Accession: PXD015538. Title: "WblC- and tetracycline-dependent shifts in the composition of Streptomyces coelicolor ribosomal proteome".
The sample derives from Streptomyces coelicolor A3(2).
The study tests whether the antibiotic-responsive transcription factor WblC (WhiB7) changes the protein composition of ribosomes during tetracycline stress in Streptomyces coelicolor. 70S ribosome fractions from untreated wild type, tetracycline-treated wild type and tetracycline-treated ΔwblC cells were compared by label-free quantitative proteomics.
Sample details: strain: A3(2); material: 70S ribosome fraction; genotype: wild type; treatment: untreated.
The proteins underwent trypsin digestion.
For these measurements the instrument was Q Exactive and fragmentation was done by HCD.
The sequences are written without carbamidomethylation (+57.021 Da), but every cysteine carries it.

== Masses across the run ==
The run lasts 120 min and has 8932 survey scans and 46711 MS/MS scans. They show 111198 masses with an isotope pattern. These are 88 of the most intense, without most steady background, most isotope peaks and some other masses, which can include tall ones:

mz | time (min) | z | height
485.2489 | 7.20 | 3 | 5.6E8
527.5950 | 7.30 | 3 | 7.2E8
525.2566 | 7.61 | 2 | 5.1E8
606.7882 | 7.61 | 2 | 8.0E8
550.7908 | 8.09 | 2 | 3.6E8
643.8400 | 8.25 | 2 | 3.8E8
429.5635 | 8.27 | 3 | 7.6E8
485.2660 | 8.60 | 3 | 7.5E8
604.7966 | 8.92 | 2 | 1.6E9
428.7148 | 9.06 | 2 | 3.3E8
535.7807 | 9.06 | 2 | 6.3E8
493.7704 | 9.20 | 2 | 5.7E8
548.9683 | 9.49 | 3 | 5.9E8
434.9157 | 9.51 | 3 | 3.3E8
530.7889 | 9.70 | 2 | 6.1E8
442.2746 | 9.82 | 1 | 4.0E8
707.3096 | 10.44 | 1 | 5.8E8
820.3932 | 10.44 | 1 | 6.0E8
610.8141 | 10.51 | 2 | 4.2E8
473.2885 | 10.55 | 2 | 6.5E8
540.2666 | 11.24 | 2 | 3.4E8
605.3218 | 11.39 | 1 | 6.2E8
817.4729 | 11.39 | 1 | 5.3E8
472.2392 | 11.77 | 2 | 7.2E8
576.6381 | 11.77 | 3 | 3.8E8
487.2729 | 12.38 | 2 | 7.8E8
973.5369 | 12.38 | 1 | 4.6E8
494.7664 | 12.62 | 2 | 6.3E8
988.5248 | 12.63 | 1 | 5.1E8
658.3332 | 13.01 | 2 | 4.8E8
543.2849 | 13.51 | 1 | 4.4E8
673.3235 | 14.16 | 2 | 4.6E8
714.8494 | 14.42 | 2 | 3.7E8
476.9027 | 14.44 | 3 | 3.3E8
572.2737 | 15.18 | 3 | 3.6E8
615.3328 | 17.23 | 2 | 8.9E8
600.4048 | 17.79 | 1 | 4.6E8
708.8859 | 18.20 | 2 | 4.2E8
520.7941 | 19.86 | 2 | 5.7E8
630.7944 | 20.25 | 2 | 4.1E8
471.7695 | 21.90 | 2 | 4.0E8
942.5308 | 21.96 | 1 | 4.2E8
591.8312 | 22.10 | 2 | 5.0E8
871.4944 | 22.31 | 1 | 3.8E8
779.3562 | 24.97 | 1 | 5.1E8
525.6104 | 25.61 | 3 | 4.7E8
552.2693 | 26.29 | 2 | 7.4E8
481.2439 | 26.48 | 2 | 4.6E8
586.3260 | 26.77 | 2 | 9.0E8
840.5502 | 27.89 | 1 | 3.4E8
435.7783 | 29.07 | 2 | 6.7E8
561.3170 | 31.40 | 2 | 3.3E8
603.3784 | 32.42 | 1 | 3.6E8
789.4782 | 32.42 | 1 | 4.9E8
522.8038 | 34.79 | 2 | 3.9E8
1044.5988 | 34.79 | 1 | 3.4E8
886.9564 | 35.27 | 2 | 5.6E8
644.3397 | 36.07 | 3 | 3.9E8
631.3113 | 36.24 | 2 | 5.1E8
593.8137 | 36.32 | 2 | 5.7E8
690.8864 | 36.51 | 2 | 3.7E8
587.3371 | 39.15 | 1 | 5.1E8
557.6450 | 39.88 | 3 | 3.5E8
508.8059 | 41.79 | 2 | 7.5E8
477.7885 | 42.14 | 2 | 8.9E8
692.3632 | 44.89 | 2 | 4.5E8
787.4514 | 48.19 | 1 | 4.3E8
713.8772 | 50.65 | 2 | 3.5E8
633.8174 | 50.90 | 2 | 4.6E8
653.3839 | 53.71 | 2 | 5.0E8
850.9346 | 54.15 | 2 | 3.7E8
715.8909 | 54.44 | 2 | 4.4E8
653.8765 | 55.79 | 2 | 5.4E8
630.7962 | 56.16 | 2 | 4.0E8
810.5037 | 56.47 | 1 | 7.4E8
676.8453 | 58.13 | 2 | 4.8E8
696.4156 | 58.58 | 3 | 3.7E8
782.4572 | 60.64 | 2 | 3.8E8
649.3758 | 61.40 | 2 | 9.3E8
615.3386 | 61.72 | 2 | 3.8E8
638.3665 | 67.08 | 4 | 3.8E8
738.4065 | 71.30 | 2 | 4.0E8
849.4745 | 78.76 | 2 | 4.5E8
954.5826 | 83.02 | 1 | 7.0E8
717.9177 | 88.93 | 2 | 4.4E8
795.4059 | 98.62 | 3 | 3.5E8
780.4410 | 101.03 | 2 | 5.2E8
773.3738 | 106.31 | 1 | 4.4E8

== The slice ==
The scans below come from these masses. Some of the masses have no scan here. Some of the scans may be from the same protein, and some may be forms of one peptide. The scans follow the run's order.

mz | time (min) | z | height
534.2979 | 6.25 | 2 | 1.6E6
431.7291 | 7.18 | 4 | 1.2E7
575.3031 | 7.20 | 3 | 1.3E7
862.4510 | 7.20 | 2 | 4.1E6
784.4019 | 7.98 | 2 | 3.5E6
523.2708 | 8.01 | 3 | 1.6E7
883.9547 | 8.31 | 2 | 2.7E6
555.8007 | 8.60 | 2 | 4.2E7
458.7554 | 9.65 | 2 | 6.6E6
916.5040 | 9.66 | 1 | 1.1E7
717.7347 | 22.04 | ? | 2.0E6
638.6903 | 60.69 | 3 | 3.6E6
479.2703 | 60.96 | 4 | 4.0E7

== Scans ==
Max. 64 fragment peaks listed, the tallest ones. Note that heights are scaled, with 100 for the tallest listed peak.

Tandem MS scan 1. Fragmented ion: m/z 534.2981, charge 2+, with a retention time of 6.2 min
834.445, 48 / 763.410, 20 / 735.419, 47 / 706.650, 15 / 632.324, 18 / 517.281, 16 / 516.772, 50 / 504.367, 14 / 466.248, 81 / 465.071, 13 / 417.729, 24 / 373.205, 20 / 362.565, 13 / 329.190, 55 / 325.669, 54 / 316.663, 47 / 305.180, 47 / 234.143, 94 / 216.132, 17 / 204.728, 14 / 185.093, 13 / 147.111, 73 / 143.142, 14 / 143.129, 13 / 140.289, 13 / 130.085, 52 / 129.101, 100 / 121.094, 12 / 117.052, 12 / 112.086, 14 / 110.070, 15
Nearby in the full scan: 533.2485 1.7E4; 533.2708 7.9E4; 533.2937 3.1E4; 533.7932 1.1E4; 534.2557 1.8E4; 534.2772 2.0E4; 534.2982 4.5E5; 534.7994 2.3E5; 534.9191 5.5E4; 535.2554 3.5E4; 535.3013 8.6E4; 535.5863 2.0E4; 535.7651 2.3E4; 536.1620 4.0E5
Marked peaks:
| m/z | ion |
|---|---|
| 147.11 | y1 +K |
| 234.14 | y2 +S |
| 305.18 | y3 +A |
| 329.19 | b3 +ATR |
| 466.25 | b4 +H |
| 325.67 | b6++ +PS |
| 763.41 | b7 +I |
| 834.45 | b8 +A |
| 417.73 | b8++ |
| 129.10 | y1-H2O |
| 130.09 | y1-NH3 |
| 216.13 | y2-H2O |
| 632.32 | b6-H2O |
| 316.66 | b6-H2O++ |
| 373.21 | b7-H2O++ |
| 735.42 | a7 |
| 110.07 | Imm-H |
| 112.09 | Imm-R-NH3 |
Likeliest peptide: ATRHPSIASK - 99%
Protein: Large ribosomal subunit protein uL23 (rplW, Q9L0D8)

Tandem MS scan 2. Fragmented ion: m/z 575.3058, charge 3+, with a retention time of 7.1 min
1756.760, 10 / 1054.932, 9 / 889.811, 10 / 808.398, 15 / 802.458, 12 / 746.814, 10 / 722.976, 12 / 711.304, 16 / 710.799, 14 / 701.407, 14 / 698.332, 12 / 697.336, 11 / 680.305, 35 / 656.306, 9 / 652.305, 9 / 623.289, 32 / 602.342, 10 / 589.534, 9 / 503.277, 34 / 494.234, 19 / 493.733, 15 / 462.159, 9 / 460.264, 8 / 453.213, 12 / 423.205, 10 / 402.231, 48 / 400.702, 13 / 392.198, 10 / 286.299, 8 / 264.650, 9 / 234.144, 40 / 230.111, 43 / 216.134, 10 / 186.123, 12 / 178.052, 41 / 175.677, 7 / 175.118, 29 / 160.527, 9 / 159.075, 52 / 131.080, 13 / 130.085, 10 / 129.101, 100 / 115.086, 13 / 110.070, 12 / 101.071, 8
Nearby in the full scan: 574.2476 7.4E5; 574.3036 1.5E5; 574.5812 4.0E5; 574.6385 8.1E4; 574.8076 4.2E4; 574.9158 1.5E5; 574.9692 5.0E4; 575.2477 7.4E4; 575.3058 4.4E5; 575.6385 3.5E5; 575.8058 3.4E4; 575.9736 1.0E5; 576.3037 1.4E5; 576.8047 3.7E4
Marked peaks:
| m/z | ion |
|---|---|
| 234.14 | y2 +SK |
| 402.23 | y4 +PA |
| 503.28 | y5 +T |
| 602.34 | y6 +V |
| 701.41 | y7 +V |
| 802.46 | y8 +T |
| 423.21 | b3 +RHE |
| 623.29 | b5 +AE |
| 680.31 | b6 +G |
| 808.40 | b7 +K |
| 129.10 | y1-H2O |
| 130.09 | y1-NH3 |
| 216.13 | y2-H2O |
| 453.21 | b8-NH3++ |
| 652.31 | a6 |
| 110.07 | Imm-H |
Likeliest peptide: RHEAEGKNTVVTPASK - 99%
Protein: Large ribosomal subunit protein uL23 (rplW, Q9L0D8)

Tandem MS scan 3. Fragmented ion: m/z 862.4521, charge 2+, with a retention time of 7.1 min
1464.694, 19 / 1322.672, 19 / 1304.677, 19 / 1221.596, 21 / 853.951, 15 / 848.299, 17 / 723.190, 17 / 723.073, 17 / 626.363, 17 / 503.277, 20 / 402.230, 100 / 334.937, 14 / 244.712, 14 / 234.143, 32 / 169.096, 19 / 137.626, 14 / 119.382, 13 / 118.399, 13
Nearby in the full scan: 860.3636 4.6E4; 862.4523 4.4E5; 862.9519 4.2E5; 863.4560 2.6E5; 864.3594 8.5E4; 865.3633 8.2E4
Same neutral mass as scan 2, in a different charge state and at about the same time. Shared peaks include scan 2's y2, y4 and y5.
Marked peaks:
| m/z | ion |
|---|---|
| 234.14 | y2 +SK |
| 402.23 | y4 +PA |
| 503.28 | y5 +T |
| 1322.67 | b12 |
| 1304.68 | b12-H2O |
| 853.95 | precursor-NH3++ |
| 169.10 | PA internal |
Likeliest peptide: RHEAEGKNTVVTPASK - 60%
Protein: Large ribosomal subunit protein uL23 (rplW, Q9L0D8), if the peptide is right

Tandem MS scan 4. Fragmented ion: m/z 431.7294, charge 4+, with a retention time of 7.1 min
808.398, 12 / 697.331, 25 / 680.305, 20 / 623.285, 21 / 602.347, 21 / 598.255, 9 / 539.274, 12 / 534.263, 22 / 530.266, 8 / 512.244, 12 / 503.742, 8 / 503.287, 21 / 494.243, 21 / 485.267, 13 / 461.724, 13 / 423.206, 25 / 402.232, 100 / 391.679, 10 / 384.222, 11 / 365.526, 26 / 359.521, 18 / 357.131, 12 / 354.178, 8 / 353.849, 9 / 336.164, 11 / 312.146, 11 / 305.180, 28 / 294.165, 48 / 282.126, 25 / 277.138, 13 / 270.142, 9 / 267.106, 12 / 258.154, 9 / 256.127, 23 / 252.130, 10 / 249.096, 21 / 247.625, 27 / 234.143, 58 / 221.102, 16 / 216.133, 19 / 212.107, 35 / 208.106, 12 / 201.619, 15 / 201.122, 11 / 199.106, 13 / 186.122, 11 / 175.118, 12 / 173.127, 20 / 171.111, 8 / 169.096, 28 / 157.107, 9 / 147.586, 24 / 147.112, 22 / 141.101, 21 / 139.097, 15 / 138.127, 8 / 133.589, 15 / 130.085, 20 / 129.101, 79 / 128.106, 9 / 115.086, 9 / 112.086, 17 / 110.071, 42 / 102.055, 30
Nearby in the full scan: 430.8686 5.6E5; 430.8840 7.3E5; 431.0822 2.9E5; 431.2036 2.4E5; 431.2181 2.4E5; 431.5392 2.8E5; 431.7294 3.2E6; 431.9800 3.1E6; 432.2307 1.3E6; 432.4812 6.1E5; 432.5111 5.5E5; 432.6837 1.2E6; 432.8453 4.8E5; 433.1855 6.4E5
Same neutral mass as scan 2, at another charge and at about the same time. The peaks in common include scan 2's b3, b5, b6, b7, y2, y4 and y6.
Marked peaks:
| m/z | ion |
|---|---|
| 147.11 | y1 +K |
| 234.14 | y2 +S |
| 305.18 | y3 +A |
| 402.23 | y4 +P |
| 201.62 | y4++ |
| 602.35 | y6 +VT |
| 294.17 | b2 +RH |
| 147.59 | b2++ |
| 423.21 | b3 +E |
| 212.11 | b3++ |
| 494.24 | b4 +A |
| 247.63 | b4++ |
| 623.29 | b5 +E |
| 312.15 | b5++ |
| 680.31 | b6 +G |
| 808.40 | b7 +K |
| 461.72 | b8++ +N |
| 512.24 | b9++ +T |
| 129.10 | y1-H2O |
| 130.09 | y1-NH3 |
| 216.13 | y2-H2O |
| 384.22 | y4-H2O |
| 485.27 | y5-H2O |
| 277.14 | b2-NH3 |
| 141.10 | PA-CO internal |
| 169.10 | PA internal |
| 171.11 | TP-CO internal |
| 173.13 | TV-CO internal |
| 186.12 | GK internal |
| 199.11 | TP internal |
| 201.12 | TV internal |
| 249.10 | HE-H2O internal |
| 252.13 | TPA-H2O internal |
| 256.13 | PAS internal |
| 267.11 | HE internal |
| 270.14 | TPA internal |
| 102.06 | Imm-E |
| 110.07 | Imm-H |
| 112.09 | Imm-R-NH3 |
Likeliest peptide: RHEAEGKNTVVTPASK - 99%
Protein: Large ribosomal subunit protein uL23 (rplW, Q9L0D8)

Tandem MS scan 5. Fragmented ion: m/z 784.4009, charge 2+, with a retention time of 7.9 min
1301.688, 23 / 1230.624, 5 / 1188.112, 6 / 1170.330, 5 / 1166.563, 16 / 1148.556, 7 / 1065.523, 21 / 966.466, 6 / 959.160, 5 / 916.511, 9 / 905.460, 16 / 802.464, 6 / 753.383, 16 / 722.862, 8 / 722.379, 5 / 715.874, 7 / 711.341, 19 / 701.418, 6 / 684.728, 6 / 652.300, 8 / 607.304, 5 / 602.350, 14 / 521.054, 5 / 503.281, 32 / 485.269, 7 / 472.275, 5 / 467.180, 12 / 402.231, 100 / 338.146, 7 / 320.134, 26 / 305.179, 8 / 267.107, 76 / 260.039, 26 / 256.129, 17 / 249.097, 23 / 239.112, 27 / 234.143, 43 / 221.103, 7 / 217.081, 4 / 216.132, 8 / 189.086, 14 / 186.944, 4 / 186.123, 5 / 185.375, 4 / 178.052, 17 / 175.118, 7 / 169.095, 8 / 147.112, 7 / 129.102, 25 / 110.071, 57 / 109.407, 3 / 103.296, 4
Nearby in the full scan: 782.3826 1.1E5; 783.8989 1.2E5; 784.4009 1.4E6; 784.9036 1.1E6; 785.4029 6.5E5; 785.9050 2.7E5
Against scan 4, the neutral mass is about 156.10 Da lighter. Shared peaks include scan 4's y1, y2, y3, y4 and y6. Moved by the same mass: that scan's b3 to 267.11 (b2 here), b4 to 338.15 (b3 here), b5 to 467.18 (b4 here), b7 to 652.30 (b6 here).
Marked peaks:
| m/z | ion |
|---|---|
| 147.11 | y1 +K |
| 234.14 | y2 +S |
| 305.18 | y3 +A |
| 402.23 | y4 +P |
| 503.28 | y5 +T |
| 602.35 | y6 +V |
| 701.42 | y7 +V |
| 802.46 | y8 +T |
| 916.51 | y9 +N |
| 1301.69 | y13 |
| 715.87 | y14++ +E |
| 267.11 | b2 +HE |
| 338.15 | b3 +A |
| 467.18 | b4 +E |
| 652.30 | b6 +GK |
| 966.47 | b9 +NTV |
| 1065.52 | b10 +V |
| 1166.56 | b11 +T |
| 711.34 | b14++ +PAS |
| 129.10 | y1-H2O |
| 216.13 | y2-H2O |
| 485.27 | y5-H2O |
| 249.10 | b2-H2O |
| 320.13 | b3-H2O |
| 1148.56 | b11-H2O |
| 239.11 | a2 |
| 169.10 | PA internal |
| 186.12 | GK internal |
| 256.13 | PAS internal |
| 110.07 | Imm-H |
Likeliest peptide: HEAEGKNTVVTPASK - 99%
Protein: Large ribosomal subunit protein uL23 (rplW, Q9L0D8)

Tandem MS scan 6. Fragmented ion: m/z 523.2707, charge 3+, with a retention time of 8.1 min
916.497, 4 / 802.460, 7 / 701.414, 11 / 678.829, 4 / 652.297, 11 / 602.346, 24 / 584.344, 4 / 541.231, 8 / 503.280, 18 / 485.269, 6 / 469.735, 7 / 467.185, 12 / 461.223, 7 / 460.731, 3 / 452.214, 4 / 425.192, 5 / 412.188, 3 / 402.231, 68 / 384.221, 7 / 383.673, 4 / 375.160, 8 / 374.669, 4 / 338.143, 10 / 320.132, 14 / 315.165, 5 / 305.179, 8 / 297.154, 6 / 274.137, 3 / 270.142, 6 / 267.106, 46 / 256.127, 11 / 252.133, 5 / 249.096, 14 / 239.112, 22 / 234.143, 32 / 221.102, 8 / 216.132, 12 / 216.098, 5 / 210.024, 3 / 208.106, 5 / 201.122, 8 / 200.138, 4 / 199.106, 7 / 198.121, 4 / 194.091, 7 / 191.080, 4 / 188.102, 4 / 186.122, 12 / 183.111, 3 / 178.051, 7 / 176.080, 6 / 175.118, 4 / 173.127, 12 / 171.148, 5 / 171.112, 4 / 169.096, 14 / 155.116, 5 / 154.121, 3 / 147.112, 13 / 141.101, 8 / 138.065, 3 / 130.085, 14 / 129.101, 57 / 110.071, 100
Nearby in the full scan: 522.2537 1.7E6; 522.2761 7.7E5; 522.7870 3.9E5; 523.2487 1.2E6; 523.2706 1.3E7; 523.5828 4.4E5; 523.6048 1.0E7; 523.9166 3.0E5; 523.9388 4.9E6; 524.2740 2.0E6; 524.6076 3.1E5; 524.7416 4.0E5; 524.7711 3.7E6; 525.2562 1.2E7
The same neutral mass as scan 5, at another charge and at about the same time. The peaks in common include that scan's y2, y3, y4, y5, y6, y7, y8 and y9.
Marked peaks:
| m/z | ion |
|---|---|
| 147.11 | y1 +K |
| 234.14 | y2 +S |
| 305.18 | y3 +A |
| 402.23 | y4 +P |
| 503.28 | y5 +T |
| 602.35 | y6 +V |
| 701.41 | y7 +V |
| 802.46 | y8 +T |
| 916.50 | y9 +N |
| 267.11 | b2 +HE |
| 338.14 | b3 +A |
| 467.19 | b4 +E |
| 652.30 | b6 +GK |
| 383.67 | b7++ +N |
| 129.10 | y1-H2O |
| 130.09 | y1-NH3 |
| 216.13 | y2-H2O |
| 384.22 | y4-H2O |
| 485.27 | y5-H2O |
| 249.10 | b2-H2O |
| 320.13 | b3-H2O |
| 374.67 | b7-H2O++ |
| 375.16 | b7-NH3++ |
| 425.19 | b8-H2O++ |
| 239.11 | a2 |
| 141.10 | PA-CO internal |
| 169.10 | PA internal |
| 171.11 | TP-CO internal |
| 173.13 | TV-CO internal |
| 183.11 | TV-H2O internal |
| 186.12 | GK internal |
| 188.10 | NT-CO internal |
| 199.11 | TP internal |
| 201.12 | TV internal |
| 216.10 | NT internal |
| 252.13 | TPA-H2O internal |
| 256.13 | PAS internal |
| 270.14 | TPA internal |
| 297.15 | EGK-H2O internal |
| 315.17 | EGK internal |
| 110.07 | Imm-H |
Likeliest peptide: HEAEGKNTVVTPASK - 99%
Protein: Large ribosomal subunit protein uL23 (rplW, Q9L0D8)

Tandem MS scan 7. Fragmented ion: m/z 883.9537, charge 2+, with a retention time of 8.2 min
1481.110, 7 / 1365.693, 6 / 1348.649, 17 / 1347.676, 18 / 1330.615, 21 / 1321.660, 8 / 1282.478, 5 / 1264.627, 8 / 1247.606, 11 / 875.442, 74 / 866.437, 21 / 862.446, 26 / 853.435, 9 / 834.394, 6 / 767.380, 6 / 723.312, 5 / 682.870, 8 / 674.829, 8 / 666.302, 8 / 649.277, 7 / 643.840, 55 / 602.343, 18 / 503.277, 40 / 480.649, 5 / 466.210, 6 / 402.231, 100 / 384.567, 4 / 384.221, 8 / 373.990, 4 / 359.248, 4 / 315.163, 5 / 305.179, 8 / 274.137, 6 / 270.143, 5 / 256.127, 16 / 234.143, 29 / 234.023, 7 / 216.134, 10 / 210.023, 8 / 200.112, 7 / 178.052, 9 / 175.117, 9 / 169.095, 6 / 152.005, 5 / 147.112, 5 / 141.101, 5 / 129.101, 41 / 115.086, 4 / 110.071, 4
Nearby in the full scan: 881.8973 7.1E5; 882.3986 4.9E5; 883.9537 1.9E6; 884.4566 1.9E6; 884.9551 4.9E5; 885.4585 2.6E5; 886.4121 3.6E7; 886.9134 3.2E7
Compared with scan 2, this peptide measures about 43.00 Da heavier. Recurring here: scan 2's y2, y4, y5 and y6. Shifted by that mass: that scan's b3 to 466.21, b6 to 723.31.
Marked peaks:
| m/z | ion |
|---|---|
| 147.11 | y1 +K |
| 234.14 | y2 +S |
| 305.18 | y3 +A |
| 402.23 | y4 +P |
| 503.28 | y5 +T |
| 602.34 | y6 +V |
| 200.11 | b1 +[+43.0058]-R |
| 466.21 | b3 +HE |
| 723.31 | b6 +AEG |
| 1264.63 | b11 |
| 767.38 | b14++ +TPA |
| 129.10 | y1-H2O |
| 216.13 | y2-H2O |
| 384.22 | y4-H2O |
| 1247.61 | b11-NH3 |
| 1347.68 | b12-H2O |
| 1348.65 | b12-NH3 |
| 674.83 | b12-NH3++ |
| 875.44 | precursor-NH3++ |
| 141.10 | PA-CO internal |
| 169.10 | PA internal |
| 256.13 | PAS internal |
| 270.14 | TPA internal |
| 315.16 | EGK internal |
| 110.07 | Imm-H |
Likeliest peptide: [+43.0058]-RHEAEGKNTVVTPASK - 75%
Protein: Large ribosomal subunit protein uL23 (rplW, Q9L0D8), if the peptide is right

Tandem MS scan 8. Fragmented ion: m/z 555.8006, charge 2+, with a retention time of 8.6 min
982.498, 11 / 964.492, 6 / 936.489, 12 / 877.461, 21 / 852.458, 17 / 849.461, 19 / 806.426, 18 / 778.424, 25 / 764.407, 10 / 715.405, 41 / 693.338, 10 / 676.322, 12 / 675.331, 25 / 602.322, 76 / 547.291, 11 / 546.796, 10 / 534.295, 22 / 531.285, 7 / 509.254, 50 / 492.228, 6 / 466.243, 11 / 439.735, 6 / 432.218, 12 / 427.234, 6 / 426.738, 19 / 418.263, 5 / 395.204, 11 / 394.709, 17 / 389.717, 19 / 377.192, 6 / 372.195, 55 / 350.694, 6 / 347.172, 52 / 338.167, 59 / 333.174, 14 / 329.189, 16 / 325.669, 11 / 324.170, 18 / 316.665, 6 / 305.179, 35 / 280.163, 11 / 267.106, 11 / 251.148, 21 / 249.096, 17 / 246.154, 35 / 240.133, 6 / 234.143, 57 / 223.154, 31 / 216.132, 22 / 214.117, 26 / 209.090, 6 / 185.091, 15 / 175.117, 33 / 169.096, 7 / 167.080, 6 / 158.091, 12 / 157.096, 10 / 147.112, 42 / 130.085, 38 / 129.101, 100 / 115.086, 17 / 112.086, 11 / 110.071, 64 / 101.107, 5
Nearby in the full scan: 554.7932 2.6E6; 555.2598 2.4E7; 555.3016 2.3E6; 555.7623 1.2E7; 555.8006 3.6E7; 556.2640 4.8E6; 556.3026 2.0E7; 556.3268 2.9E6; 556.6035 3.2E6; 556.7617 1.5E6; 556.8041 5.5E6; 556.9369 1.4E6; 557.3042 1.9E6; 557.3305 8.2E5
Against scan 1, this peptide measures about 43.01 Da heavier. Shared peaks include that scan's y1, y2 and y3. Moved by the same mass, divided by the ion's charge: scan 1's b3 to 372.20, b4 to 509.25, b6++ to 347.17, b7 to 806.43, b8 to 877.46.
Marked peaks:
| m/z | ion |
|---|---|
| 147.11 | y1 +K |
| 234.14 | y2 +S |
| 305.18 | y3 +A |
| 418.26 | y4 +I |
| 372.20 | b3 +[+43.0058]-ATR |
| 509.25 | b4 +H |
| 693.34 | b6 +PS |
| 347.17 | b6++ |
| 806.43 | b7 +I |
| 877.46 | b8 +A |
| 964.49 | b9 +S |
| 129.10 | y1-H2O |
| 130.09 | y1-NH3 |
| 216.13 | y2-H2O |
| 492.23 | b4-NH3 |
| 675.33 | b6-H2O |
| 338.17 | b6-H2O++ |
| 394.71 | b7-H2O++ |
| 395.20 | b7-NH3++ |
| 778.42 | a7 |
| 849.46 | a8 |
| 936.49 | a9 |
| 546.80 | precursor-H2O++ |
| 547.29 | precursor-NH3++ |
| 157.10 | PS-CO internal |
| 167.08 | PS-H2O internal |
| 185.09 | PS internal |
| 101.11 | Imm-K |
| 110.07 | Imm-H |
| 112.09 | Imm-R-NH3 |
Likeliest peptide: [+43.0058]-ATRHPSIASK - 80%
Protein: Large ribosomal subunit protein uL23 (rplW, Q9L0D8), if the peptide is right

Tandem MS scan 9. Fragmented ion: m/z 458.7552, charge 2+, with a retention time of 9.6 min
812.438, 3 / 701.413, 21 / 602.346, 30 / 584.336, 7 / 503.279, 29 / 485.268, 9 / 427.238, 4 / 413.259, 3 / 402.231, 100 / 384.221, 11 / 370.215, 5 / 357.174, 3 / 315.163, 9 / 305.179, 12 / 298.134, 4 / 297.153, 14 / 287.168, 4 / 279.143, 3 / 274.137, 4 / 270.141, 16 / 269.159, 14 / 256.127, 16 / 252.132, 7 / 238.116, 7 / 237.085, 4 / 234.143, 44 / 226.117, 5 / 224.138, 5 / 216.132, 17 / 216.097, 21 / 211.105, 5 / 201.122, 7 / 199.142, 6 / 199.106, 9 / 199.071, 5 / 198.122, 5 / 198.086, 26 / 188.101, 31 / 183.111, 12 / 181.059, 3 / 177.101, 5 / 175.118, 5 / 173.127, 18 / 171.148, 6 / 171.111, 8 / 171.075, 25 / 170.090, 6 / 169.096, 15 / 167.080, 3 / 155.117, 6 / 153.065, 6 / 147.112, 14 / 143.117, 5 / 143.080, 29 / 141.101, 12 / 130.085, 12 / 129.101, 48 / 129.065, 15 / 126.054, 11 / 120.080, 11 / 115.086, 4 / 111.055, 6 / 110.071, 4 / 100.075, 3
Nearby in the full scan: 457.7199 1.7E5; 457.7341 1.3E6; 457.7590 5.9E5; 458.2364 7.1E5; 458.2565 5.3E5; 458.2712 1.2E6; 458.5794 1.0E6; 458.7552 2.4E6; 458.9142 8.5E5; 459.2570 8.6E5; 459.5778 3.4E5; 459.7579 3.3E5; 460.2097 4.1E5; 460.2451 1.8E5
Compared with scan 5, this peptide measures about 651.29 Da lighter. Recurring here: scan 5's y1, y2, y3, y4, y5, y6 and y7.
Marked peaks:
| m/z | ion |
|---|---|
| 147.11 | y1 +K |
| 234.14 | y2 +S |
| 305.18 | y3 +A |
| 402.23 | y4 +P |
| 503.28 | y5 +T |
| 602.35 | y6 +V |
| 701.41 | y7 +V |
| 216.10 | b2 +NT |
| 315.16 | b3 +V |
| 129.10 | y1-H2O |
| 130.09 | y1-NH3 |
| 216.13 | y2-H2O |
| 384.22 | y4-H2O |
| 485.27 | y5-H2O |
| 584.34 | y6-H2O |
| 198.09 | b2-H2O |
| 199.07 | b2-NH3 |
| 297.15 | b3-H2O |
| 298.13 | b3-NH3 |
| 188.10 | a2 |
| 287.17 | a3 |
| 141.10 | PA-CO internal |
| 169.10 | PA internal |
| 171.11 | TP-CO internal |
| 171.15 | VV-CO internal |
| 173.13 | TV-CO internal |
| 183.11 | TV-H2O internal |
| 199.11 | TP internal |
| 199.14 | VV internal |
| 201.12 | TV internal |
| 238.12 | PAS-H2O internal |
| 252.13 | TPA-H2O internal |
| 256.13 | PAS internal |
| 270.14 | TPA internal |
| 357.17 | TPAS internal |
Likeliest peptide: NTVVTPASK - 99%
Protein: Large ribosomal subunit protein uL23 (rplW, Q9L0D8)

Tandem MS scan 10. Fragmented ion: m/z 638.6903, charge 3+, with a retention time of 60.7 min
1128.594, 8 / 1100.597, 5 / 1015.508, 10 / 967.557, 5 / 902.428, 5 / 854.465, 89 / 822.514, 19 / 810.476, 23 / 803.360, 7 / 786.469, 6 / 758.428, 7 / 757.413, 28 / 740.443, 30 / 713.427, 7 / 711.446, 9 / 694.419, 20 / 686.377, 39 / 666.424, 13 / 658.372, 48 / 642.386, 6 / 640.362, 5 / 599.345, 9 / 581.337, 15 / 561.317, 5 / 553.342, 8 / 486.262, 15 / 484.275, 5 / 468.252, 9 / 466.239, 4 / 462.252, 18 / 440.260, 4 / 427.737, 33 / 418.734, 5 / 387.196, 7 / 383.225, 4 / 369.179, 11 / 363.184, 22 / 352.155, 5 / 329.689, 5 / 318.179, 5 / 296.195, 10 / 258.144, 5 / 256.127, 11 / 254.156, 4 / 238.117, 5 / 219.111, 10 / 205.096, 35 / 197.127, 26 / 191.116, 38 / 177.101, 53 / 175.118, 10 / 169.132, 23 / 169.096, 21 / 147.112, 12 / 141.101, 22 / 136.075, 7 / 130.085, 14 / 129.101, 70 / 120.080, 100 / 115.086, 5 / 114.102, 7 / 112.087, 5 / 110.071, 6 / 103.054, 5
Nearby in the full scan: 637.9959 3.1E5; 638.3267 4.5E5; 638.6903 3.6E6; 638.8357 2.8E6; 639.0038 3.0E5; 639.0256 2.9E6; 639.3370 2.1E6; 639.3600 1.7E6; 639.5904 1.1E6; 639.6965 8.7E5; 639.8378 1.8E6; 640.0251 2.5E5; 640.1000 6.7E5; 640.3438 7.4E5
Marked peaks:
| m/z | ion |
|---|---|
| 147.11 | y1 +K |
| 363.18 | y3 +SE |
| 462.25 | y4 +V |
| 561.32 | y5 +V |
| 658.37 | y6 +P |
| 329.69 | y6++ |
| 786.47 | y7 +K |
| 740.44 | y13++ |
| 219.11 | b2 +AF |
| 803.36 | b7 |
| 902.43 | b8 +V |
| 1015.51 | b9 +L |
| 1128.59 | b10 +L |
| 129.10 | y1-H2O |
| 130.09 | y1-NH3 |
| 258.14 | y2-H2O |
| 640.36 | y6-H2O |
| 191.12 | a2 |
| 1100.60 | a10 |
| 296.20 | PVV internal |
| 383.23 | PVVS internal |
| 468.25 | PRDV internal |
| 581.34 | PRDVL internal |
| 694.42 | PRDVLL internal |
| 112.09 | Imm-R-NH3 |
| 120.08 | Imm-F |
Likeliest peptide: AFTDPRDVLLKPVVSEK - 99%
Protein: Large ribosomal subunit protein uL23 (rplW, Q9L0D8)

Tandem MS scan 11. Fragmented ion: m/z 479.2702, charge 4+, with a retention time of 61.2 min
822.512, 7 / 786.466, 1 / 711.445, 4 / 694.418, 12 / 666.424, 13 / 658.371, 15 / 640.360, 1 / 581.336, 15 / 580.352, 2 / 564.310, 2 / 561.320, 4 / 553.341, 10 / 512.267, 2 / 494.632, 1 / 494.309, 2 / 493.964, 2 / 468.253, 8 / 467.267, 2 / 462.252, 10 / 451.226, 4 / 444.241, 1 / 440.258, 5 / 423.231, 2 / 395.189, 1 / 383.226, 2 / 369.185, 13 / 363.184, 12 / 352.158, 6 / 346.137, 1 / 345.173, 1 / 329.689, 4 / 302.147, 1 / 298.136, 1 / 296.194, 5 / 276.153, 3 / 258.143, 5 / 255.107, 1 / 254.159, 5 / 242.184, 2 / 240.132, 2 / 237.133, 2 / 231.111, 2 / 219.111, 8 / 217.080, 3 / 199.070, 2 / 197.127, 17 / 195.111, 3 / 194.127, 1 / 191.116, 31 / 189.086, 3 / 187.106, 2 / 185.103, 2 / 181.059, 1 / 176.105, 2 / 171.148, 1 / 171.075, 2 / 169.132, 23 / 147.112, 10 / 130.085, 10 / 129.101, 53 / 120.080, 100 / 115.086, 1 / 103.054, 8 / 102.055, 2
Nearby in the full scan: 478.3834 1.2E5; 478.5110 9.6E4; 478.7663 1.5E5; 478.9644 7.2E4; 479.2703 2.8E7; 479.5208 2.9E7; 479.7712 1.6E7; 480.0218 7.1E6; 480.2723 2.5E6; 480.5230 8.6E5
Same neutral mass as scan 10, in a different charge state. Shared peaks include that scan's b2, y1, y3, y4, y5, y6, y6++ and y7.
Marked peaks:
| m/z | ion |
|---|---|
| 147.11 | y1 +K |
| 276.15 | y2 +E |
| 363.18 | y3 +S |
| 462.25 | y4 +V |
| 561.32 | y5 +V |
| 658.37 | y6 +P |
| 329.69 | y6++ |
| 786.47 | y7 +K |
| 493.96 | y13+++ |
| 219.11 | b2 +AF |
| 129.10 | y1-H2O |
| 130.09 | y1-NH3 |
| 258.14 | y2-H2O |
| 345.17 | y3-H2O |
| 444.24 | y4-H2O |
| 640.36 | y6-H2O |
| 302.15 | b3-H2O |
| 191.12 | a2 |
| 169.13 | PV-CO internal |
| 187.11 | VS internal |
| 189.09 | TD-CO internal |
| 197.13 | PV internal |
| 199.07 | TD-H2O internal |
| 217.08 | TD internal |
| 242.18 | LK internal |
| 254.16 | PR internal |
| 296.19 | PVV internal |
| 369.19 | DPR internal |
| 383.23 | PVVS internal |
| 468.25 | PRDV internal |
| 512.27 | PVVSE internal |
| 581.34 | PRDVL internal |
| 694.42 | PRDVLL internal |
| 102.06 | Imm-E |
| 120.08 | Imm-F |
Likeliest peptide: AFTDPRDVLLKPVVSEK - 99%
Protein: Large ribosomal subunit protein uL23 (rplW, Q9L0D8)

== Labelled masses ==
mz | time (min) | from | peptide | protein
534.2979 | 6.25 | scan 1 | ATRHPSIASK | rplW
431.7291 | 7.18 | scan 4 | RHEAEGKNTVVTPASK | rplW
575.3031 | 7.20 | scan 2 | RHEAEGKNTVVTPASK | rplW
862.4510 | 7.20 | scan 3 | RHEAEGKNTVVTPASK (uncertain) | rplW, if the peptide is right
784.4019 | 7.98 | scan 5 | HEAEGKNTVVTPASK | rplW
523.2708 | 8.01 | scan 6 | HEAEGKNTVVTPASK | rplW
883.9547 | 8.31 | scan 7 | [+43.0058]-RHEAEGKNTVVTPASK (uncertain) | rplW, if the peptide is right
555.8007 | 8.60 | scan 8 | [+43.0058]-ATRHPSIASK (uncertain) | rplW, if the peptide is right
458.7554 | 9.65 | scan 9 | NTVVTPASK | rplW
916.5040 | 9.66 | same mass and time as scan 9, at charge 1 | NTVVTPASK | rplW
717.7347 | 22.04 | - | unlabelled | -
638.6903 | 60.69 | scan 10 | AFTDPRDVLLKPVVSEK | rplW
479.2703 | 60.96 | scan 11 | AFTDPRDVLLKPVVSEK | rplW

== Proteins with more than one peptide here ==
- Scans 1, 2, 4, 5, 6, 9, 10 and 11: 5 peptides of Large ribosomal subunit protein uL23 (rplW, Q9L0D8). These scans cover residues 2-11 and 26-58 of its 139 residues. Scans 3, 7 and 8 may belong here too.